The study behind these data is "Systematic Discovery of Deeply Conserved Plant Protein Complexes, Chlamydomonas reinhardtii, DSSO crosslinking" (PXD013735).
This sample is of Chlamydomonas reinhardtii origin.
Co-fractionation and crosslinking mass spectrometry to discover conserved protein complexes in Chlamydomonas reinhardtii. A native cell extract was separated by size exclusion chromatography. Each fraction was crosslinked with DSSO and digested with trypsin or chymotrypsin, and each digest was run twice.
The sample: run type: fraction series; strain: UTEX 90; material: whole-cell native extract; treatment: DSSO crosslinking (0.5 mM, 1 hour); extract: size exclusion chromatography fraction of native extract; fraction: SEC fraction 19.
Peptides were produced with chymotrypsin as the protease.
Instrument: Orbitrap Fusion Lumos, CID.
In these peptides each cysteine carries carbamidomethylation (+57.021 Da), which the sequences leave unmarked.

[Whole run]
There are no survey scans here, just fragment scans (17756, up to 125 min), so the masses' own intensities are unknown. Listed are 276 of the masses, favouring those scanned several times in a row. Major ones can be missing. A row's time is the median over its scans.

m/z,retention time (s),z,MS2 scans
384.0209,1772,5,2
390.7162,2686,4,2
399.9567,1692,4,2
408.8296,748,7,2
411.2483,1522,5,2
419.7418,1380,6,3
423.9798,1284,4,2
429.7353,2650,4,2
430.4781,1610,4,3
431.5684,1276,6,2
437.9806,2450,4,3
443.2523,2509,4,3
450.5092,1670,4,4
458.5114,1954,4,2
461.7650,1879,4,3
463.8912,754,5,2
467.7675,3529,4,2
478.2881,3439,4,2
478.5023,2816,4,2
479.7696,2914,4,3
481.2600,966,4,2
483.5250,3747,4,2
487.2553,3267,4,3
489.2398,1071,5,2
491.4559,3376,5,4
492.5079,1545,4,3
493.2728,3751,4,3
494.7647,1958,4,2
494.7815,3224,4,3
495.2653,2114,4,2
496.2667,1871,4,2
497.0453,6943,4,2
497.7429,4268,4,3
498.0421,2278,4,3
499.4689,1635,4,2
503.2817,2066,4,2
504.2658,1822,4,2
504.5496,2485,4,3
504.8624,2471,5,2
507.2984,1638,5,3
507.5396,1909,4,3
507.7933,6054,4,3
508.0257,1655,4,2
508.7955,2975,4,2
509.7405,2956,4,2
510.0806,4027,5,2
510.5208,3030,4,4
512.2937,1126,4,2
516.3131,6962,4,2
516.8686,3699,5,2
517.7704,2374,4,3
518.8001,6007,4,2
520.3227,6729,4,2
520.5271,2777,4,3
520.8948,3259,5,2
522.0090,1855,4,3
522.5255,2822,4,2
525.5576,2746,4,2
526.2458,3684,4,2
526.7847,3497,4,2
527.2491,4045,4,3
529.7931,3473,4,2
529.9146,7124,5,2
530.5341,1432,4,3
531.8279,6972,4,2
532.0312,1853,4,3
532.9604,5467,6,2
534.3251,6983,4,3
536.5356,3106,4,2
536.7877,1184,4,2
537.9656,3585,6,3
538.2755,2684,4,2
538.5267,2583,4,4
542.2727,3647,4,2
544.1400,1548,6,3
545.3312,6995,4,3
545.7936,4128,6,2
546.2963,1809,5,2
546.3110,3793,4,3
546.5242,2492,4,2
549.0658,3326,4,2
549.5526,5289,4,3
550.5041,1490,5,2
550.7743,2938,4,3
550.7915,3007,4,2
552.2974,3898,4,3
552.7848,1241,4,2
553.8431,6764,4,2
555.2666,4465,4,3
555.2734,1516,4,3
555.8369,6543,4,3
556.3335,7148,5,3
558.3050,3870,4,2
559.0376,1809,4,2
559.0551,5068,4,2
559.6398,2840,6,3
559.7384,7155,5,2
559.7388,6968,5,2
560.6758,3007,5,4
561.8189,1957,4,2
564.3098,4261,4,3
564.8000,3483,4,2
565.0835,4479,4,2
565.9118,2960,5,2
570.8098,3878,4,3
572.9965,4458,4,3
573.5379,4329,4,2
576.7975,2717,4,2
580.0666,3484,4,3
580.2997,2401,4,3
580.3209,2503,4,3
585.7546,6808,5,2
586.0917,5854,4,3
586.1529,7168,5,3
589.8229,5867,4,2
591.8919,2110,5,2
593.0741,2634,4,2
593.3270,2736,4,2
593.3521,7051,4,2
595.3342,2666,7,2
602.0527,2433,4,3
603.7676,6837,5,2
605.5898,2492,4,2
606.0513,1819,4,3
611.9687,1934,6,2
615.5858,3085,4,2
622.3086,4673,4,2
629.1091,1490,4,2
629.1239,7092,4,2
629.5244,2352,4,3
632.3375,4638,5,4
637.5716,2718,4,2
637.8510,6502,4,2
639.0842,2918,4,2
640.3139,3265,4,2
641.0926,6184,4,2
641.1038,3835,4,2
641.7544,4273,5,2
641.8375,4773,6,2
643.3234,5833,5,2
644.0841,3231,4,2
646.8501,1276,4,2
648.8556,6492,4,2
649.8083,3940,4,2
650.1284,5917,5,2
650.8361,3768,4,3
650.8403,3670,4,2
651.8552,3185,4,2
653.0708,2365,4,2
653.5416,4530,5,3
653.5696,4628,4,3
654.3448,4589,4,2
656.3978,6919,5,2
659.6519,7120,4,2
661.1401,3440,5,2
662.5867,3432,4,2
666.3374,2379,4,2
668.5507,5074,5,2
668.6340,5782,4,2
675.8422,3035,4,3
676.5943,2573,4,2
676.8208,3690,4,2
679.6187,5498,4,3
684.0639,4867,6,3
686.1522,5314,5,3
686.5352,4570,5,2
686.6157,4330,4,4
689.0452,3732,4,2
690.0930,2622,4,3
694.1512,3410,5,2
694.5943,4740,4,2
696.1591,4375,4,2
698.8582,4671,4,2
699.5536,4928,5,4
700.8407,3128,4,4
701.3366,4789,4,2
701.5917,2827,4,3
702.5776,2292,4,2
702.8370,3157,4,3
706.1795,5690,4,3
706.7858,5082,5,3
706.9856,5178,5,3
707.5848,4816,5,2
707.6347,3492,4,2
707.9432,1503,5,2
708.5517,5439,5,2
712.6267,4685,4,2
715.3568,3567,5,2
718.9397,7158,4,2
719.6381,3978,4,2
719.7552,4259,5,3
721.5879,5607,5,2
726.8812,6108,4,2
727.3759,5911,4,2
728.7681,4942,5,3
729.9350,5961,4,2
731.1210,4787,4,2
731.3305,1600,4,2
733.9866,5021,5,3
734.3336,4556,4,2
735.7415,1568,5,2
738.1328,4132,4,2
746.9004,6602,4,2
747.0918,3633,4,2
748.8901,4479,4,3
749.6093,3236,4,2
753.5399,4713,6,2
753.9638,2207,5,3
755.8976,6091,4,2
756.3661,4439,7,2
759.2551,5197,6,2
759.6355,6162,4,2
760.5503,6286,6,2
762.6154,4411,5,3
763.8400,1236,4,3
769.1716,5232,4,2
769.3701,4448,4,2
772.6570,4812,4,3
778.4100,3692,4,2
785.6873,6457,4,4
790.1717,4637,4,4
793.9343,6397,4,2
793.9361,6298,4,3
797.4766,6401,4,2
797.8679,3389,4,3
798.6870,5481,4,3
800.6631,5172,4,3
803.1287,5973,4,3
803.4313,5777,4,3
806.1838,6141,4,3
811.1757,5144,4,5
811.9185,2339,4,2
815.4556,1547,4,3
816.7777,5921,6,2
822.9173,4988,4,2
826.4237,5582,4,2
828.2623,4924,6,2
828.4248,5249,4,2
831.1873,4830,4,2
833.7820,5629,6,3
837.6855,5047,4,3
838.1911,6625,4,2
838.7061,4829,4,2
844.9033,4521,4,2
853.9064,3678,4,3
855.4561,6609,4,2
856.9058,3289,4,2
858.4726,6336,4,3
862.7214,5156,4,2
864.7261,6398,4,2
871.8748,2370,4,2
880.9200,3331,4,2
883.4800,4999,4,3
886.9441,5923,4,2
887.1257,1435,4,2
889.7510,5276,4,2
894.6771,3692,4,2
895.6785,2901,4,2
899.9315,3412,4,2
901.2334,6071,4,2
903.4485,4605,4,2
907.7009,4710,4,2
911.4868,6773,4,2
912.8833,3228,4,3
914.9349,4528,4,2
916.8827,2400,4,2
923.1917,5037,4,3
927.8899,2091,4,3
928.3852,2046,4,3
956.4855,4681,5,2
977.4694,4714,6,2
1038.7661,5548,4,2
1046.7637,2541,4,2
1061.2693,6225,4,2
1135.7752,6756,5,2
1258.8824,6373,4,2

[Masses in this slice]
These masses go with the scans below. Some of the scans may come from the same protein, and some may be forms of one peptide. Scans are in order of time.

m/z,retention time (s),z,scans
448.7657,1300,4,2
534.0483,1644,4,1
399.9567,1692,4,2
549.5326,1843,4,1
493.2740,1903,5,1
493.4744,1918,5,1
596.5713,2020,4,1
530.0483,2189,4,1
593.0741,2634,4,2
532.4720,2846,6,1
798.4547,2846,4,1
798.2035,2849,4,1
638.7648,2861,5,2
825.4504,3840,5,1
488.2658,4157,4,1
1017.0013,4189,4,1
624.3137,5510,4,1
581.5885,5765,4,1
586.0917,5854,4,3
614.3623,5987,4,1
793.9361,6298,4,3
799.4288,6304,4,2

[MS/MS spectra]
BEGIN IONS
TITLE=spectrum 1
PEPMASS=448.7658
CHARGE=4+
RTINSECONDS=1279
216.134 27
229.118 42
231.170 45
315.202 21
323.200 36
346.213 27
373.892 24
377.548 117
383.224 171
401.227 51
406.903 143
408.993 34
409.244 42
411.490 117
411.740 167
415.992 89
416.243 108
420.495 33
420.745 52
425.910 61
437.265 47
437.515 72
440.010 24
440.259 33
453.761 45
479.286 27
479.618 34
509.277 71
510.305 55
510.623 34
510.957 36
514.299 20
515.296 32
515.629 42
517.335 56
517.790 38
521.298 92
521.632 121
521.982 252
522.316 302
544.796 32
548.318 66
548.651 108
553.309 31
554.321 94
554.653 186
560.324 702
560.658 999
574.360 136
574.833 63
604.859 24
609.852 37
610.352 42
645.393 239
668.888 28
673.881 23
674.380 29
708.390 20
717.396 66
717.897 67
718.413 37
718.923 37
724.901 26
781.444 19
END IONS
Identified fragments:
y2 +VL: 231.170
y5 +ASK: 517.335
y6 +G: 574.360
y7 +A: 645.393
y7++: 323.200
y12++: 604.859
y14++ +GA: 668.888
y15+++ +V: 479.286
y16+++ +K: 521.982
y17+++ +D: 560.324
y17++++: 420.495
b2 +ID: 229.118
b9++: 453.761
b10++ +I: 510.305
b11+++ +Q: 383.224
b12++ +A: 609.852
b12+++: 406.903
b13+++ +G: 425.910
b14++ +A: 673.881
b15++ +S: 717.396
b16++ +K: 781.444
b16+++: 521.298
b17+++ +V: 554.321
b15-H2O++: 708.390
int(SK): 216.134
int(SKV): 315.202
y17++++ M+1: 420.745
y15+++ M+1: 479.618
b16+++ M+1: 521.632
y16+++ M+1: 522.316
b17+++ M+1: 554.653
y17+++ M+1: 560.658
b12++ M+1: 610.352
b14++ M+1: 674.380
b15++ M+1: 717.897
Likeliest peptide: IDKVGAGKHIQAGASKVL (very strong, 99%)

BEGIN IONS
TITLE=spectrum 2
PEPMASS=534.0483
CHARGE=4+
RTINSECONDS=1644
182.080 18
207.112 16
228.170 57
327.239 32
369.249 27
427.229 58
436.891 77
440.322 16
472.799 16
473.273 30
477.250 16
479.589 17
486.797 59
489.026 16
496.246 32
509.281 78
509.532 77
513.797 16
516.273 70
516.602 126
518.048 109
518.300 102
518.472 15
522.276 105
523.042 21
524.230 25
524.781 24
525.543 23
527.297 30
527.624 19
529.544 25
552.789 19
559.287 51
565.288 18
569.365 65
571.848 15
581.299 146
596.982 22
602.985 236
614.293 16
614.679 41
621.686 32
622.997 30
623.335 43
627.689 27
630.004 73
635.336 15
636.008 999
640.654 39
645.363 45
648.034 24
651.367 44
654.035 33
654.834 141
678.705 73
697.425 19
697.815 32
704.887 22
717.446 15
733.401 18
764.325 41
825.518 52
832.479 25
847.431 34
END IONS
Identified fragments:
y7: 764.325
y9++ +VK: 496.246
y10++ +I: 552.789
y11++ +G: 581.299
y12++ +F: 654.834
y12+++: 436.891
y13+++ +K: 479.589
y14+++ +Q: 522.276
y15++ +E: 847.431
y15+++: 565.288
y16+++ +L: 602.985
y17+++ +V: 636.008
y18+++ +K: 678.705
y18++++: 509.281
b2 +VK: 228.170
b3 +V: 327.239
b4 +L: 440.322
b5 +E: 569.365
b6 +Q: 697.425
b7 +K: 825.518
b8++ +F: 486.797
b10++ +GI: 571.848
prec-CH4SO++++: 518.048
prec-H2O++++: 529.544
y18++++ M+1: 509.532
prec-CH4SO++++ M+1: 518.300
Likeliest peptide: VKVLEQKFGIVKGTM(+15.99)TTTH (very strong, 99%)

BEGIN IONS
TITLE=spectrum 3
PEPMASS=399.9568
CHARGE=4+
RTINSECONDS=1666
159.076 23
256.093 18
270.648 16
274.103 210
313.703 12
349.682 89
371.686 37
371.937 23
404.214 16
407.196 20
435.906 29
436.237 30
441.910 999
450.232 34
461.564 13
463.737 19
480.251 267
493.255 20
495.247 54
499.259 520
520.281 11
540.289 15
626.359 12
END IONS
Identified fragments:
y4: 540.289
y4++: 270.648
y6++ +AS: 349.682
y7++ +D: 407.196
y8++ +L: 463.737
y9++ +L: 520.281
y11+++ +QR: 441.910
y12+++ +D: 480.251
y13+++ +G: 499.259
b2 +TG: 159.076
b3 +D: 274.103
b8++: 450.232
b3-H2O: 256.093
Likeliest peptide: TGDQRLLDASHRDL (very strong, 99%)

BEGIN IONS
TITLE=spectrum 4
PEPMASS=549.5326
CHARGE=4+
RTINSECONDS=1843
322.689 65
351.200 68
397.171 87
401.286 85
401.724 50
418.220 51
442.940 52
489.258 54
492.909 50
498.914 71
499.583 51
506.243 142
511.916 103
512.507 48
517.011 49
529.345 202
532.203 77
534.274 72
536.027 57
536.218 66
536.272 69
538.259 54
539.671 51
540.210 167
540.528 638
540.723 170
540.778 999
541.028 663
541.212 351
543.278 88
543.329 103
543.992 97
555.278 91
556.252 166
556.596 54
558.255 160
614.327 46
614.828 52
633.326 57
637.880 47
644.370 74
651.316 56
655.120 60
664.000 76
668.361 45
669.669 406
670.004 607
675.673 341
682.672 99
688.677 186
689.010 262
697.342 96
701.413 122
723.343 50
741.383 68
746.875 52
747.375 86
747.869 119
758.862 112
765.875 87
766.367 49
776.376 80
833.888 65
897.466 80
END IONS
Identified fragments:
y3 +RLL: 401.286
y4 +Q: 529.345
y5 +D: 644.370
y5++: 322.689
y6++ +G: 351.200
y7++ +T: 401.724
y13++: 746.875
y18+++: 675.673
b13++: 697.342
b14++ +T: 747.869
b14+++: 498.914
b15++ +G: 776.376
b16++ +D: 833.888
b19+++ +QRL: 688.677
b19+++ M+1: 689.010
y13++ M+1: 747.375
Likeliest peptide: GIVKGTM(+15.99)TTTHSYTGDQRLL (strong, 90%)

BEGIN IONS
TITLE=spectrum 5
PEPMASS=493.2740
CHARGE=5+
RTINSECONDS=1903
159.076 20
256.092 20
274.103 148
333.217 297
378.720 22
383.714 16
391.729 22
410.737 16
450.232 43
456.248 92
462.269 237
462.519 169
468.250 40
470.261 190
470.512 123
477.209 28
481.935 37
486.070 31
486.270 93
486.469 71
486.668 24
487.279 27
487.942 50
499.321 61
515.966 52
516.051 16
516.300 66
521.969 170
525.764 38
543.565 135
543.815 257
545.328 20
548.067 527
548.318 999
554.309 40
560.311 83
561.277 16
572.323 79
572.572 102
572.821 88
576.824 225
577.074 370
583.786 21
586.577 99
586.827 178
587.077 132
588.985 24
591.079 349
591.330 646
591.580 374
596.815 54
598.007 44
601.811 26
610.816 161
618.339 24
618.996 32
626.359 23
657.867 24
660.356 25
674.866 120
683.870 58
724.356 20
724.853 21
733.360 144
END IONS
Relative to scan 3, the neutral mass is about 865.54 Da heavier. The peaks in common include that scan's b2, b3 and b8++.
Identified fragments:
y9++: 499.321
y9+++: 333.217
y14+++: 521.969
y15+++ +D: 560.311
y16+++ +L: 598.007
b2 +TG: 159.076
b3 +D: 274.103
b8++: 450.232
b13++: 733.360
y10-NH3++: 548.318
b3-H2O: 256.092
b7-H2O++: 383.714
b13-H2O++: 724.356
b13-NH3++: 724.853
Likeliest peptide: TGDQRLLDASHRDLRRARAAAL (strong, 90%)

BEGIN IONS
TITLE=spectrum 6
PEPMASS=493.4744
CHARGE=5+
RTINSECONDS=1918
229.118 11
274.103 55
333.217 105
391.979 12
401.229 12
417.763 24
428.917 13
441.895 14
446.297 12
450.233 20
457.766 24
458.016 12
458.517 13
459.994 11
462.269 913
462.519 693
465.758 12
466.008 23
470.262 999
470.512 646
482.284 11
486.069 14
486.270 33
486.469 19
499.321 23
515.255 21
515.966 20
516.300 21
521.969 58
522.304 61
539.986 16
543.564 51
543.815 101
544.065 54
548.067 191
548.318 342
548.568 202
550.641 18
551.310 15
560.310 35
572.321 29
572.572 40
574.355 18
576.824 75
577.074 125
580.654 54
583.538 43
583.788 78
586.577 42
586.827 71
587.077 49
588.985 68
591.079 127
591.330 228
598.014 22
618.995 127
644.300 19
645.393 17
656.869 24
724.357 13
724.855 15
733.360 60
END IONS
Identified fragments:
y9++: 499.321
y9+++: 333.217
y14+++: 521.969
y15+++ +D: 560.310
b3 +TGD: 274.103
b8++: 450.233
b13++: 733.360
y10-NH3++: 548.318
b13-H2O++: 724.357
y14+++ M+1: 522.304
b13-H2O++ M+1: 724.855
Likeliest peptide: TGDQRLLDASHRDLRRARAAAL picked at isotope +1 (weak, 60%)

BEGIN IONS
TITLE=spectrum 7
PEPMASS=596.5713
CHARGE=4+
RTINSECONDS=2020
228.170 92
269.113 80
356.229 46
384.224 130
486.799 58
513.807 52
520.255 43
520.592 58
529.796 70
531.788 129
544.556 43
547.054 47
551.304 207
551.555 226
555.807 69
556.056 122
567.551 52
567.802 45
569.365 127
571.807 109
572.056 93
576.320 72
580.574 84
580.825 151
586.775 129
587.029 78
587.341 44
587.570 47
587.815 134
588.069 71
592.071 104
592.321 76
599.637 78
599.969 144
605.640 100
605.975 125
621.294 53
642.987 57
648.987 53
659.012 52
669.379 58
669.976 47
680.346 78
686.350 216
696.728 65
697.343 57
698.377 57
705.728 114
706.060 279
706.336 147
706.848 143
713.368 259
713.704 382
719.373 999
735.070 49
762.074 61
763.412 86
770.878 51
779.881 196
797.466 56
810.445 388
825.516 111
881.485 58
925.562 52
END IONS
Relative to scan 2, the neutral mass is about 250.09 Da heavier. Recurring here: that scan's b2, b5, b7 and b8++. Moved by the same mass, divided by the ion's charge: scan 2's y9++ to 621.294 (y11++ here), y12++ to 779.881 (y14++ here), y12+++ to 520.255 (y14+++ here), y14+++ to 605.640 (y16+++ here), y16+++ to 686.350 (y18+++ here).
Identified fragments:
y2 +SY: 269.113
y11++: 621.294
y14++ +FGI: 779.881
y14+++: 520.255
y16+++ +QK: 605.640
y18+++ +LE: 686.350
y19+++ +V: 719.373
y20+++ +K: 762.074
y20++++: 571.807
b2 +VK: 228.170
b5 +VLE: 569.365
b7 +QK: 825.516
b8++ +F: 486.799
b19+++: 705.728
y13-H2O++: 697.343
y14-H2O++: 770.878
prec-CH4SO++++: 580.574
prec-H2O++++: 592.071
prec-NH3++++: 592.321
y14+++ M+1: 520.592
y20++++ M+1: 572.056
prec-CH4SO++++ M+1: 580.825
y16+++ M+1: 605.975
b19+++ M+1: 706.060
Likeliest peptide: VKVLEQKFGIVKGTM(+15.99)TTTHSY (strong, 90%)

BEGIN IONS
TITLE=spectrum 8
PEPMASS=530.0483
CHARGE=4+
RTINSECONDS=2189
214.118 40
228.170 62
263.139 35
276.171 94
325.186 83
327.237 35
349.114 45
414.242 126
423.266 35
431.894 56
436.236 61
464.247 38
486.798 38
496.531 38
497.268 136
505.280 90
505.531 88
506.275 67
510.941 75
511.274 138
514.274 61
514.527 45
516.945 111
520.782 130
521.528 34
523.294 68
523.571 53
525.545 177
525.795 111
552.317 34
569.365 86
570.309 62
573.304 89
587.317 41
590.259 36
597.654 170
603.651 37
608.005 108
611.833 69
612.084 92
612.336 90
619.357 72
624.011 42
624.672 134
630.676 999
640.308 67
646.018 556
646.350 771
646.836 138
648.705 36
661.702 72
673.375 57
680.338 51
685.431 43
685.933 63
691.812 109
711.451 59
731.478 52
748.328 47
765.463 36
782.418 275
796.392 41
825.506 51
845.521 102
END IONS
Against scan 2, the neutral mass is about 16.00 Da lighter. The peaks in common include scan 2's b2, b3, b5 and b8++. Shifted by that mass, divided by the ion's charge: scan 2's y7 to 748.328, y11++ to 573.304, y12++ to 646.836, y14+++ to 516.945, y16+++ to 597.654.
Identified fragments:
y5: 590.259
y7 +GT: 748.328
y11++: 573.304
y12++ +F: 646.836
y14+++ +QK: 516.945
y16+++ +LE: 597.654
y17+++ +V: 630.676
y18+++ +K: 673.375
y18++++: 505.280
b2 +VK: 228.170
b3 +V: 327.237
b5 +LE: 569.365
b8++ +QKF: 486.798
b12++: 685.431
prec-H2O++++: 525.545
prec-NH3++++: 525.795
y18++++ M+1: 505.531
b12++ M+1: 685.933
Likeliest peptide: VKVLEQKFGIVKGTMTTTH (strong, 90%)

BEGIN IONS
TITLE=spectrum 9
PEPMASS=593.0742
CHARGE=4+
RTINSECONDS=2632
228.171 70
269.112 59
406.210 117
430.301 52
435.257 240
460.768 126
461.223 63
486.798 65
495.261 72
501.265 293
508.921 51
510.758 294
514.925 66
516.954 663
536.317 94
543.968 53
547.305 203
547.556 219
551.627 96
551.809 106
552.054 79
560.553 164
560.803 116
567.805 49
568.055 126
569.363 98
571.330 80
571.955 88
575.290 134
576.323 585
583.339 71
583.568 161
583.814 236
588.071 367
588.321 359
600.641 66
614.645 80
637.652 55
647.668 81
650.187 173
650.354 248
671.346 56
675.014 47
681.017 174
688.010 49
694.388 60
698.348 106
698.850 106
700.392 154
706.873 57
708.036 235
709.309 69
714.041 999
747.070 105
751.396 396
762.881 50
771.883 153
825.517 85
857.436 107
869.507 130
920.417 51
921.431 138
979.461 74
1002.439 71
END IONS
Identified fragments:
y2 +SY: 269.112
y6: 709.309
y13++: 698.348
y14++ +F: 771.883
y14+++: 514.925
y18+++: 681.017
y19+++ +V: 714.041
y20++++ +K: 567.805
b2 +VK: 228.171
b5 +VLE: 569.363
b7 +QK: 825.517
b8++ +F: 486.798
b19+++: 700.392
y14-H2O++: 762.881
prec-H2O++++: 588.071
prec-NH3++++: 588.321
y20++++ M+1: 568.055
y13++ M+1: 698.850
Likeliest peptide: VKVLEQKFGIVKGTMTTTHSY picked at isotope +2 (strong, 90%)

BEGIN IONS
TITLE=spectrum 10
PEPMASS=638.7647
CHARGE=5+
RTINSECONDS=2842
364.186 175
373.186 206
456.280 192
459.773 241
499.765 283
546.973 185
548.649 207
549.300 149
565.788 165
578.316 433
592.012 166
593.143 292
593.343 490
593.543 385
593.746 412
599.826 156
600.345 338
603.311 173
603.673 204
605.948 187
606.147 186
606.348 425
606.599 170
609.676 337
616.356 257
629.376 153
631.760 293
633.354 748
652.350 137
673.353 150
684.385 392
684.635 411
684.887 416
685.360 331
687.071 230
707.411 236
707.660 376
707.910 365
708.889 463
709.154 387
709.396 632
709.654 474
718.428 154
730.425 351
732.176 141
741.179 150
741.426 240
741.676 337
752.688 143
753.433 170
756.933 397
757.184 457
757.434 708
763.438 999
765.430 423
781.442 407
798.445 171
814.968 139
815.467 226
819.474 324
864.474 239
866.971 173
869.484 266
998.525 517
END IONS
Identified fragments:
y3 +PTF: 364.186
y12++: 652.350
y13++ +I: 708.889
y14++ +L: 765.430
y15++ +V: 814.968
y25+++: 869.484
y29^5: 593.143
b4: 456.280
b16++: 781.442
b18+++ +VL: 592.012
b21+++ +ITA: 687.071
y29^5 M+1: 593.343
y29^5 M+2: 593.543
y29^5 M+3: 593.746
y13++ M+1: 709.396
y15++ M+1: 815.467
Likeliest peptide: IDKVGAGKHIQAGASKVLITAPAKDKDIPTF (strong, 90%)

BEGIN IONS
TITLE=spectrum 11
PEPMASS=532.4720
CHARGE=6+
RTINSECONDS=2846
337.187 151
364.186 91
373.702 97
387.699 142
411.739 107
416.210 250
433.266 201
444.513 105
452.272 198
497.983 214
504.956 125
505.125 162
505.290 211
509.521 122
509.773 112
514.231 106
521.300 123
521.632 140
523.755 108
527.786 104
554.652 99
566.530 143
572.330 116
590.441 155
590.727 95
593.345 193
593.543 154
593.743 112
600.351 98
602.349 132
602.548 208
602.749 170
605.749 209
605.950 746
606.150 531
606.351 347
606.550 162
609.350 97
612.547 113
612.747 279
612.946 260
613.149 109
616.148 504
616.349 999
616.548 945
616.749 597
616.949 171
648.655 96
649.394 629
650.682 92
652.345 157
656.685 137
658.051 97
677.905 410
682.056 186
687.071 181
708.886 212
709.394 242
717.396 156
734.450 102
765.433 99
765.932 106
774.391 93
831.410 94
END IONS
The same neutral mass as scan 10, in a different charge state and at about the same time. The peaks in common include that scan's b21+++, y3, y12++, y13++ and y14++.
Identified fragments:
y3 +PTF: 364.186
y12++: 652.345
y13++ +I: 708.886
y14++ +L: 765.433
y19+++: 658.051
b15++: 717.396
b16+++ +K: 521.300
b21+++: 687.071
b16+++ M+1: 521.632
y13++ M+1: 709.394
y14++ M+1: 765.932
Likeliest peptide: IDKVGAGKHIQAGASKVLITAPAKDKDIPTF (strong, 90%)

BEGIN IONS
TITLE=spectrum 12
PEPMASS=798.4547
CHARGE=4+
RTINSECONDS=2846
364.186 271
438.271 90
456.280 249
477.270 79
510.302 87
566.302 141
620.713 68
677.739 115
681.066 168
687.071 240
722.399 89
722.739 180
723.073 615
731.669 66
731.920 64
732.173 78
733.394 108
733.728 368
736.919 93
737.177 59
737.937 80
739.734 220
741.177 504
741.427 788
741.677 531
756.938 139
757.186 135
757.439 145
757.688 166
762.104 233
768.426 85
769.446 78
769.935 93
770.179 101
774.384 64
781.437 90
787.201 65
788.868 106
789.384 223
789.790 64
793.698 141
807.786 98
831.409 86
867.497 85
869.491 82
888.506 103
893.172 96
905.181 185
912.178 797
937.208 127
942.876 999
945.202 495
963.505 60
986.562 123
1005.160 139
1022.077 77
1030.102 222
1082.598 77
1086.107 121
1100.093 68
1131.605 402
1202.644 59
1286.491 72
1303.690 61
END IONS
Identified fragments:
y3 +PTF: 364.186
y4 +I: 477.270
y8: 963.505
y10 +PA: 1131.605
y10++: 566.302
y11 +A: 1202.644
y12 +T: 1303.690
y19++: 986.562
y20++ +A: 1022.077
y21++ +Q: 1086.107
y22+++ +I: 762.104
y23+++ +H: 807.786
y25+++ +GK: 869.491
y26+++ +A: 893.172
y27+++ +G: 912.178
y28+++ +V: 945.202
y29++++ +K: 741.177
y30++++ +D: 769.935
b4: 456.280
b10++: 510.302
b16++: 781.437
b21++: 1030.102
b21+++: 687.071
b27+++: 905.181
b28+++ +I: 942.876
b4-H2O: 438.271
b9-H2O: 888.506
prec-H2O++++: 793.698
y29++++ M+1: 741.427
y29++++ M+2: 741.677
Likeliest peptide: IDKVGAGKHIQAGASKVLITAPAKDKDIPTF picked at isotope +1 (very strong, 99%)

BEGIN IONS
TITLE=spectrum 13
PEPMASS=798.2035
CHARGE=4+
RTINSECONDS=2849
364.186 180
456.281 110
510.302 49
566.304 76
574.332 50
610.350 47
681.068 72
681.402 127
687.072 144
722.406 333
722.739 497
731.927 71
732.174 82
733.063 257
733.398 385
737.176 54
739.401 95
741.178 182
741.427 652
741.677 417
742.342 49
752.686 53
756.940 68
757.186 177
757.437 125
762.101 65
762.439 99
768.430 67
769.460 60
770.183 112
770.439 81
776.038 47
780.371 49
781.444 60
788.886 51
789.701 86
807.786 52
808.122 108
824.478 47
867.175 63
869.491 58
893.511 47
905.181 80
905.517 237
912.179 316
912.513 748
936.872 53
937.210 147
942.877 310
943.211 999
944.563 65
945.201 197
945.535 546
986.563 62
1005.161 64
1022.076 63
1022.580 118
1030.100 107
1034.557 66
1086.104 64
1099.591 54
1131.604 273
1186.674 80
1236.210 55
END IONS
The same neutral mass as scan 10, at another charge and at about the same time. Recurring here: that scan's b4, b16++, b21+++, y3 and y25+++.
Identified fragments:
y3 +PTF: 364.186
y9: 1034.557
y10 +P: 1131.604
y10++: 566.304
y19++: 986.563
y20++ +A: 1022.076
y21++ +Q: 1086.104
y22+++ +I: 762.101
y23+++ +H: 807.786
y25+++ +GK: 869.491
y27+++ +GA: 912.179
y28+++ +V: 945.201
y29++++ +K: 741.178
b4: 456.281
b8: 769.460
b10++ +HI: 510.302
b11++ +Q: 574.332
b16++: 781.444
b21++: 1030.100
b21+++: 687.072
b27+++: 905.181
b28+++ +I: 942.877
y22+++ M+1: 762.439
y23+++ M+1: 808.122
b27+++ M+1: 905.517
y27+++ M+1: 912.513
b28+++ M+1: 943.211
y28+++ M+1: 945.535
y20++ M+1: 1022.580
Likeliest peptide: IDKVGAGKHIQAGASKVLITAPAKDKDIPTF (strong, 90%)

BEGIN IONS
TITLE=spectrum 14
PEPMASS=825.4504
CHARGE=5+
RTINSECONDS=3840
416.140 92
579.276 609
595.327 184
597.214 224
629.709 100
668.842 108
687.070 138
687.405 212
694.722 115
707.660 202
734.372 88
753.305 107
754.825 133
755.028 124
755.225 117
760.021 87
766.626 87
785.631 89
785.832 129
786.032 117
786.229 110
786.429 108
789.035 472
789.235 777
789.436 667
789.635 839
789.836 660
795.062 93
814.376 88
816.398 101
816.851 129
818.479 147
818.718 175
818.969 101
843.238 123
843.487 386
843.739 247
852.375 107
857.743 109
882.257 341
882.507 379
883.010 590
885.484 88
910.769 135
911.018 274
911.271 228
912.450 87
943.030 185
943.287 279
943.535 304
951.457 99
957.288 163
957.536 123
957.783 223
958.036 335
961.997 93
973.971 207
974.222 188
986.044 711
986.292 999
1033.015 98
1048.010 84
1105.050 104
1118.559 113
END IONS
Identified fragments:
y5: 597.214
y7 +GV: 753.305
y8 +V: 852.375
y21++: 1118.559
b19+++: 629.709
b21+++ +TA: 687.070
b21+++ M+1: 687.405
Likeliest peptide: IDKVGAGKHIQAGASKVLITAPAKDKDIPTFVVGVNEGDY picked at isotope +1 (weak, 60%)

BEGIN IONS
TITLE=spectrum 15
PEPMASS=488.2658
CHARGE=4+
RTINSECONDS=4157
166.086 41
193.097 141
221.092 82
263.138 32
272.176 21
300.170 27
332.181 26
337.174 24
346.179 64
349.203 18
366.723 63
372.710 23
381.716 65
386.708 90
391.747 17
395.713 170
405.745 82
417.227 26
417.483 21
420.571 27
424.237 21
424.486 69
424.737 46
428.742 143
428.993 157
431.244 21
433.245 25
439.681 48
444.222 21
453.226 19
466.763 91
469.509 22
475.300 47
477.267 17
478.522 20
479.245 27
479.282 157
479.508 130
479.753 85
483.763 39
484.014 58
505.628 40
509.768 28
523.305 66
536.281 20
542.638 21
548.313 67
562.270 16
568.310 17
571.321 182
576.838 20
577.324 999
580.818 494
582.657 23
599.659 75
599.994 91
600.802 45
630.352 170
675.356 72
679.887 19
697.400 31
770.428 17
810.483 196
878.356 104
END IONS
Identified fragments:
y6++: 366.723
y7++ +E: 431.244
y8++ +A: 466.763
y9++ +L: 523.305
y9+++: 349.203
y10++ +D: 580.818
y11++ +V: 630.352
y11+++: 420.571
y12++ +V: 679.887
y13+++ +R: 505.628
y14+++ +Q: 548.313
y15+++ +S: 577.324
y15++++: 433.245
b2 +GY: 221.092
b6++: 346.179
b7++ +V: 395.713
b8++ +D: 453.226
b9++ +L: 509.768
b16+++: 582.657
b6-H2O++: 337.174
b7-H2O++: 386.708
b8-H2O++: 444.222
b10-H2O++: 536.281
b11-H2O++: 600.802
a2: 193.097
prec-H2O++++: 483.763
prec-NH3++++: 484.014
Likeliest peptide: GYSQRVVDLAEVTAKKW (very strong, 99%)

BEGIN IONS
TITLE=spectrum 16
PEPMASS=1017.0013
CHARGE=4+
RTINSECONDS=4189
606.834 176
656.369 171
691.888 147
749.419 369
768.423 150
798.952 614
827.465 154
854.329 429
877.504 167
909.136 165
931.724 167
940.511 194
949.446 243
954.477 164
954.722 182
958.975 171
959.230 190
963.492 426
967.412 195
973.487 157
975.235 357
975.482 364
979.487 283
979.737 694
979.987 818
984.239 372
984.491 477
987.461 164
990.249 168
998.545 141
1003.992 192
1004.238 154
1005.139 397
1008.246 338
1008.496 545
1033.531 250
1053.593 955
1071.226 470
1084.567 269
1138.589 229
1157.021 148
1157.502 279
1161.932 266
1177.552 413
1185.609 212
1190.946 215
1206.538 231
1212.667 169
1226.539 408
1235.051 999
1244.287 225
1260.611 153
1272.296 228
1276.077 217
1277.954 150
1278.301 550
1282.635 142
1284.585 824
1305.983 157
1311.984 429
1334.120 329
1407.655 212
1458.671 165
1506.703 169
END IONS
Identified fragments:
y8: 854.329
y9 +I: 967.412
y11 +PI: 1177.552
y16++: 949.446
y21++: 1206.538
y22++ +G: 1235.051
y23++ +V: 1284.585
y24++ +V: 1334.120
y25++ +F: 1407.655
y27++ +PT: 1506.703
y34+++: 1260.611
b9: 940.511
b10 +I: 1053.593
b14++: 749.419
b15++ +V: 798.952
b16++ +G: 827.465
b19++ +VNE: 998.545
b21++ +GD: 1084.567
b25+++: 909.136
b26+++ +Y: 963.492
b28+++ +PI: 1033.531
b29+++ +I: 1071.226
b32+++ +SNA: 1161.932
b33+++ +S: 1190.946
b34+++ +C: 1244.287
y22-NH3++: 1226.539
y23-NH3++: 1276.077
Likeliest peptide: ITAPAKDKDIPTFVVGVNEGDYKHEYPIISNASCTTN (very strong, 99%)

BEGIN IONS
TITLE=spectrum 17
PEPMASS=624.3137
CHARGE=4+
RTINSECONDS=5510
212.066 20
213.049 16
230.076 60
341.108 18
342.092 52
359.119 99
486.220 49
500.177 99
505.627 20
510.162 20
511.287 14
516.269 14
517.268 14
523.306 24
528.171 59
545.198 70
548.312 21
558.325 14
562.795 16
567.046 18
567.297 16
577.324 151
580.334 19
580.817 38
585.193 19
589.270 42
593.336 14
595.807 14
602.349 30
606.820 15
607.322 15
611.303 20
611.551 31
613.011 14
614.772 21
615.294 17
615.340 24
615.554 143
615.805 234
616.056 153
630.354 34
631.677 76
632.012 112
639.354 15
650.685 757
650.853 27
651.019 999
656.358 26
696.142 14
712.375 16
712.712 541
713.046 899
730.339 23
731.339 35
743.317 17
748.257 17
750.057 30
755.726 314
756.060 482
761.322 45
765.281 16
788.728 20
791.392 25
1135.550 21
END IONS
Relative to scan 15, this peptide measures about 544.19 Da heavier. The peaks in common include scan 15's y9++, y10++, y11++, y13+++, y14+++ and y15+++. Moved by the same mass: that scan's b2 to 765.281 (b6 here).
Identified fragments:
y9++: 523.306
y10++ +D: 580.817
y11++ +V: 630.354
y13+++ +RV: 505.627
y14+++ +Q: 548.312
y15+++ +S: 577.324
y16+++ +Y: 631.677
y17+++ +G: 650.685
y18+++ +W: 712.712
y19+++ +E: 755.726
y19++++: 567.046
b2 +DN: 230.076
b3 +E: 359.119
b4 +W: 545.198
b6 +GY: 765.281
b2-H2O: 212.066
b2-NH3: 213.049
b3-H2O: 341.108
b3-NH3: 342.092
b4-NH3: 528.171
b5-NH3: 585.193
b6-NH3: 748.257
y19++++ M+1: 567.297
y16+++ M+1: 632.012
y17+++ M+1: 651.019
y18+++ M+1: 713.046
y19+++ M+1: 756.060
Likeliest peptide: DNEWGYSQRVVDLAEVTAKKW (very strong, 99%)

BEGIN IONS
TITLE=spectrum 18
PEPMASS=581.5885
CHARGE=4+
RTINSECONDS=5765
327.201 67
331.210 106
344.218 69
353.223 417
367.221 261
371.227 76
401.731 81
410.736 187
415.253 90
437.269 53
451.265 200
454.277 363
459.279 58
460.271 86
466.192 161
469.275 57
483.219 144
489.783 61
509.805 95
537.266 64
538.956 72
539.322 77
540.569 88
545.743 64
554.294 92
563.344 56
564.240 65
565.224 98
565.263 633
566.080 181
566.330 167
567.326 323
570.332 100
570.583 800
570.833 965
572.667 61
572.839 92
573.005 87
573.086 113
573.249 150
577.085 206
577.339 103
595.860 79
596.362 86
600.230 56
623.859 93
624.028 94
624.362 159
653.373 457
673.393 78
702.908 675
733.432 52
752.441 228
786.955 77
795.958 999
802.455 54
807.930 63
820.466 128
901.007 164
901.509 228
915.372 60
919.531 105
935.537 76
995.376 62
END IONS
Identified fragments:
y8++: 489.783
y9++ +V: 539.322
y10++ +L: 595.860
y11++ +D: 653.373
y12++ +V: 702.908
y13++ +V: 752.441
y14++ +S: 795.958
y17++ +PT(-18.01)V: 935.537
y17+++: 624.028
b4: 454.277
b7 +PT(-18.01)V: 733.432
b7++: 367.221
b8 +S: 820.466
b8++: 410.736
b9 +V: 919.531
b9++: 460.271
b10++ +V: 509.805
b12++ +DL: 623.859
b13++ +V: 673.393
b15++ +VQ: 786.955
b17++ +VE: 901.007
b8-H2O: 802.455
b8-H2O++: 401.731
b9-H2O++: 451.265
prec-H2O++++: 577.085
int(VVQ): 327.201
prec-H2O++++ M+1: 577.339
y10++ M+1: 596.362
y17+++ M+1: 624.362
b17++ M+1: 901.509
Likeliest peptide: RVPTPT(-18.01)VSVVDLVVQVEKKTF (strong, 85%)

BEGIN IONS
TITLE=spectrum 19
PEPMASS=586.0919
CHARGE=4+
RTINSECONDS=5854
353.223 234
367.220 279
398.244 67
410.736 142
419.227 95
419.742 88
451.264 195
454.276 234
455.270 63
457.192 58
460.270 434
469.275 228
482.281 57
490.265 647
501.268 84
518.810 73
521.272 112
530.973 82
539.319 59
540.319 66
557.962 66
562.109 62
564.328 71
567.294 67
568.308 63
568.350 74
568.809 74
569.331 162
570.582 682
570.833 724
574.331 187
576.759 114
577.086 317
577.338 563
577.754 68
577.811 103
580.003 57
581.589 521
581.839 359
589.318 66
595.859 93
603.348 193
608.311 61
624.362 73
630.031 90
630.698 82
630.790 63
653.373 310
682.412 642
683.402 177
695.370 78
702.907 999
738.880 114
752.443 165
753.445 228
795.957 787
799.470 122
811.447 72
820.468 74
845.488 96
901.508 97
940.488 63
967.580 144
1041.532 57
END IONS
Compared with scan 18, the neutral mass is about 18.01 Da heavier. Shared peaks include that scan's b4, y9++, y10++, y11++, y12++ and y13++. Shifted by that mass, divided by the ion's charge: scan 18's b8++ to 419.742, b9++ to 469.275, b10++ to 518.810, b15++ to 795.957, y17+++ to 630.031.
Identified fragments:
y9++: 539.319
y10++ +L: 595.859
y11++ +D: 653.373
y12++ +V: 702.907
y13++ +V: 752.443
y14+++ +S: 530.973
y17+++ +PTV: 630.031
b4: 454.276
b8++: 419.742
b9++ +V: 469.275
b10++ +V: 518.810
b15++: 795.957
b7-H2O++: 367.220
b8-H2O: 820.468
b8-H2O++: 410.736
b9-H2O++: 460.270
b17-NH3++: 901.508
prec-H2O++++: 581.589
prec-NH3++++: 581.839
Likeliest peptide: RVPTPTVSVVDLVVQVEKKTF (very strong, 99%)

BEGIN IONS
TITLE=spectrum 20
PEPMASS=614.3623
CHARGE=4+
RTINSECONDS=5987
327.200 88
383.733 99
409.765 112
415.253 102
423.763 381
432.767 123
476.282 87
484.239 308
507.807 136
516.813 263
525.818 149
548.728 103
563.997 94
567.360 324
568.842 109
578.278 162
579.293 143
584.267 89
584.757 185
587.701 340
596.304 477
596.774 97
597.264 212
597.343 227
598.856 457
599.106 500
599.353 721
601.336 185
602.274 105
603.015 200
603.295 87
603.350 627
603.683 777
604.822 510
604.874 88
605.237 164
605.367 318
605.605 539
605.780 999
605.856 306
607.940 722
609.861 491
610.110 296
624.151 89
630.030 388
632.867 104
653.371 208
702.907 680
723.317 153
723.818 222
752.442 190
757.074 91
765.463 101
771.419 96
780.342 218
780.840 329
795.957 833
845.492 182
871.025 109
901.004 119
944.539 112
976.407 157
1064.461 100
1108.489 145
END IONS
Against scan 19, this peptide measures about 113.08 Da heavier. The peaks in common include that scan's y11++, y12++, y13++ and y17+++. Shifted by that mass, divided by the ion's charge: that scan's b4 to 567.360 (b5 here), b8++ to 476.282 (b9++ here), b9++ to 525.818 (b10++ here).
Identified fragments:
y11++: 653.371
y12++ +V: 702.907
y13++ +V: 752.442
y14++ +S: 795.957
y15++ +V: 845.492
y15+++: 563.997
y17++ +PT: 944.539
y17+++: 630.030
b5: 567.360
b7 +PT: 765.463
b8++ +V: 432.767
b9++ +S: 476.282
b10++ +V: 525.818
b12++ +VD: 632.867
b8-H2O++: 423.763
b10-H2O++: 516.813
prec-H2O++++: 609.861
prec-NH3++++: 610.110
int(VVQ): 327.200
Likeliest peptide: LRVPTPTVSVVDLVVQVEKKTF (strong, 90%)

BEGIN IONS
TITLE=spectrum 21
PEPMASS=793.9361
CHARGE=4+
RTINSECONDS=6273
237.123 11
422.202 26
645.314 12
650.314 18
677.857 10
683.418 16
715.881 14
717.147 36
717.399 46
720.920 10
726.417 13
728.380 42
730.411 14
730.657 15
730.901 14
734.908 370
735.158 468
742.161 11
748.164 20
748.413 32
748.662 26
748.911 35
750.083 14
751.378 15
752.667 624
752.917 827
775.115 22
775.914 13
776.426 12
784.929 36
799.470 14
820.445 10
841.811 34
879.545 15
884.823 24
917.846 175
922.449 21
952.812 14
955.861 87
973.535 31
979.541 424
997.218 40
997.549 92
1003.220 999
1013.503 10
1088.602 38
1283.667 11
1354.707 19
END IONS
Identified fragments:
y2 +AF: 237.123
y4 +NA: 422.202
y6 +EV: 650.314
y12: 1354.707
y12++: 677.857
b21+++: 775.115
b23+++ +AE: 841.811
b24+++ +E: 884.823
b25+++ +V: 917.846
b26+++ +N: 955.861
b27+++ +A: 979.541
b28+++ +A: 1003.220
Likeliest peptide: RVPTPTVSVVDLVVQVEKKTFAEEVNAAF (strong, 90%)

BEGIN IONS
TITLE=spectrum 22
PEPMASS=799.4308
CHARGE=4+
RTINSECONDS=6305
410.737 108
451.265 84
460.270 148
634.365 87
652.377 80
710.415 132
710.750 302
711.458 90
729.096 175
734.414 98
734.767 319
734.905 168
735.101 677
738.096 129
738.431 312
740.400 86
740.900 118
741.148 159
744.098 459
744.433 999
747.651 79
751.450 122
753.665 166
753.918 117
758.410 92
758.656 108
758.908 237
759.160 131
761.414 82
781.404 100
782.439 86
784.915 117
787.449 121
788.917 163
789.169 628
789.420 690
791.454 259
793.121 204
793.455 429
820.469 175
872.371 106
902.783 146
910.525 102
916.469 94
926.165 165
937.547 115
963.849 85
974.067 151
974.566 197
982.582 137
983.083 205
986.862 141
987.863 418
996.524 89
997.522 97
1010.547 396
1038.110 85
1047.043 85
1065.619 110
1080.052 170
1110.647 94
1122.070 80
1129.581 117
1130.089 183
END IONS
Identified fragments:
y8: 872.371
y16++: 916.469
y19++ +DLV: 1080.052
y20++ +V: 1129.581
b6: 652.377
b7 +V: 751.450
b9 +SV: 937.547
b18++: 974.067
b19++ +K: 1038.110
b27+++: 986.862
b28+++ +A: 1010.547
b6-H2O: 634.365
b7-NH3: 734.414
b8-H2O: 820.469
b8-H2O++: 410.737
b9-H2O++: 460.270
b15-NH3++: 787.449
b18++ M+1: 974.566
y20++ M+1: 1130.089
Likeliest peptide: RVPTPTVSVVDLVVQVEKKTFAEEVNAAF with a sodium ion in place of a proton (+21.982 Da); the site is not settled (weak, 40%)

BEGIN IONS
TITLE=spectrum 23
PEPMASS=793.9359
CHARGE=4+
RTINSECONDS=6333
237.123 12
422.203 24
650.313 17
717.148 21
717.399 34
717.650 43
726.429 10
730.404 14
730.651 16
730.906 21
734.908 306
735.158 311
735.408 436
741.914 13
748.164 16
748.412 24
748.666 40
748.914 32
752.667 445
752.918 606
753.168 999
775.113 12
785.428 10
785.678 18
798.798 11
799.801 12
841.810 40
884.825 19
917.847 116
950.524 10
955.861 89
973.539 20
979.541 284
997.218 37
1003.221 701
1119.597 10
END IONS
Same precursor as scan 21. Recurring here: scan 21's b24+++, b25+++, b26+++, b27+++, b28+++, y2, y4 and y6.
Identified fragments:
y2 +AF: 237.123
y4 +NA: 422.203
y6 +EV: 650.313
b21+++: 775.113
b22+++ +A: 798.798
b23+++ +E: 841.810
b24+++ +E: 884.825
b25+++ +V: 917.847
b26+++ +N: 955.861
b27+++ +A: 979.541
b28+++ +A: 1003.221
Likeliest peptide: RVPTPTVSVVDLVVQVEKKTFAEEVNAAF (strong, 90%)

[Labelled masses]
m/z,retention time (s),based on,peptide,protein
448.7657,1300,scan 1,IDKVGAGKHIQAGASKVL,GAPA
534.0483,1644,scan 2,VKVLEQKFGIVKGTM(+15.99)TTTH,GAPA
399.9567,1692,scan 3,TGDQRLLDASHRDL,GAPA
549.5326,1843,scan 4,GIVKGTM(+15.99)TTTHSYTGDQRLL,GAPA
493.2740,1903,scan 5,TGDQRLLDASHRDLRRARAAAL,GAPA
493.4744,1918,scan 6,TGDQRLLDASHRDLRRARAAAL picked at isotope +1 (uncertain),"GAPA, if the peptide is right"
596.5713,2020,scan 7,VKVLEQKFGIVKGTM(+15.99)TTTHSY,GAPA
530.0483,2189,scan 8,VKVLEQKFGIVKGTMTTTH,GAPA
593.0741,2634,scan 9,VKVLEQKFGIVKGTMTTTHSY picked at isotope +2,GAPA
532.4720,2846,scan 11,IDKVGAGKHIQAGASKVLITAPAKDKDIPTF,GAPA
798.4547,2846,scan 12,IDKVGAGKHIQAGASKVLITAPAKDKDIPTF picked at isotope +1,GAPA
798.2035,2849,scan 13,IDKVGAGKHIQAGASKVLITAPAKDKDIPTF,GAPA
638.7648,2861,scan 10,IDKVGAGKHIQAGASKVLITAPAKDKDIPTF,GAPA
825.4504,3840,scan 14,IDKVGAGKHIQAGASKVLITAPAKDKDIPTFVVGVNEGDY picked at isotope +1 (uncertain),"GAPA, if the peptide is right"
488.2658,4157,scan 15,GYSQRVVDLAEVTAKKW,GAPA
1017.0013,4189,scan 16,ITAPAKDKDIPTFVVGVNEGDYKHEYPIISNASCTTN,GAPA
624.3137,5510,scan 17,DNEWGYSQRVVDLAEVTAKKW,GAPA
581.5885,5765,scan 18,RVPTPT(-18.01)VSVVDLVVQVEKKTF,GAPA
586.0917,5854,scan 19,RVPTPTVSVVDLVVQVEKKTF,GAPA
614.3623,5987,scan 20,LRVPTPTVSVVDLVVQVEKKTF,GAPA
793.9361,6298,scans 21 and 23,RVPTPTVSVVDLVVQVEKKTFAEEVNAAF,GAPA
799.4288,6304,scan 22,"RVPTPTVSVVDLVVQVEKKTFAEEVNAAF plus a sodium ion in place of a proton (+21.982 Da), site not determined (only a guess)","GAPA, if the peptide is right"

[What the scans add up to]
- Scans 1, 2, 3, 4, 5, 7, 8, 9, 10, 11, 12, 13, 15, 16, 17, 18, 19, 20, 21 and 23: 13 peptides of Glyceraldehyde-3-phosphate dehydrogenase A, chloroplastic (GAPA, P50362). These scans cover residues 139-193, 199-241, 270-299 and 352-372 of its 374 residues. Scans 6, 14 and 22 may belong here too.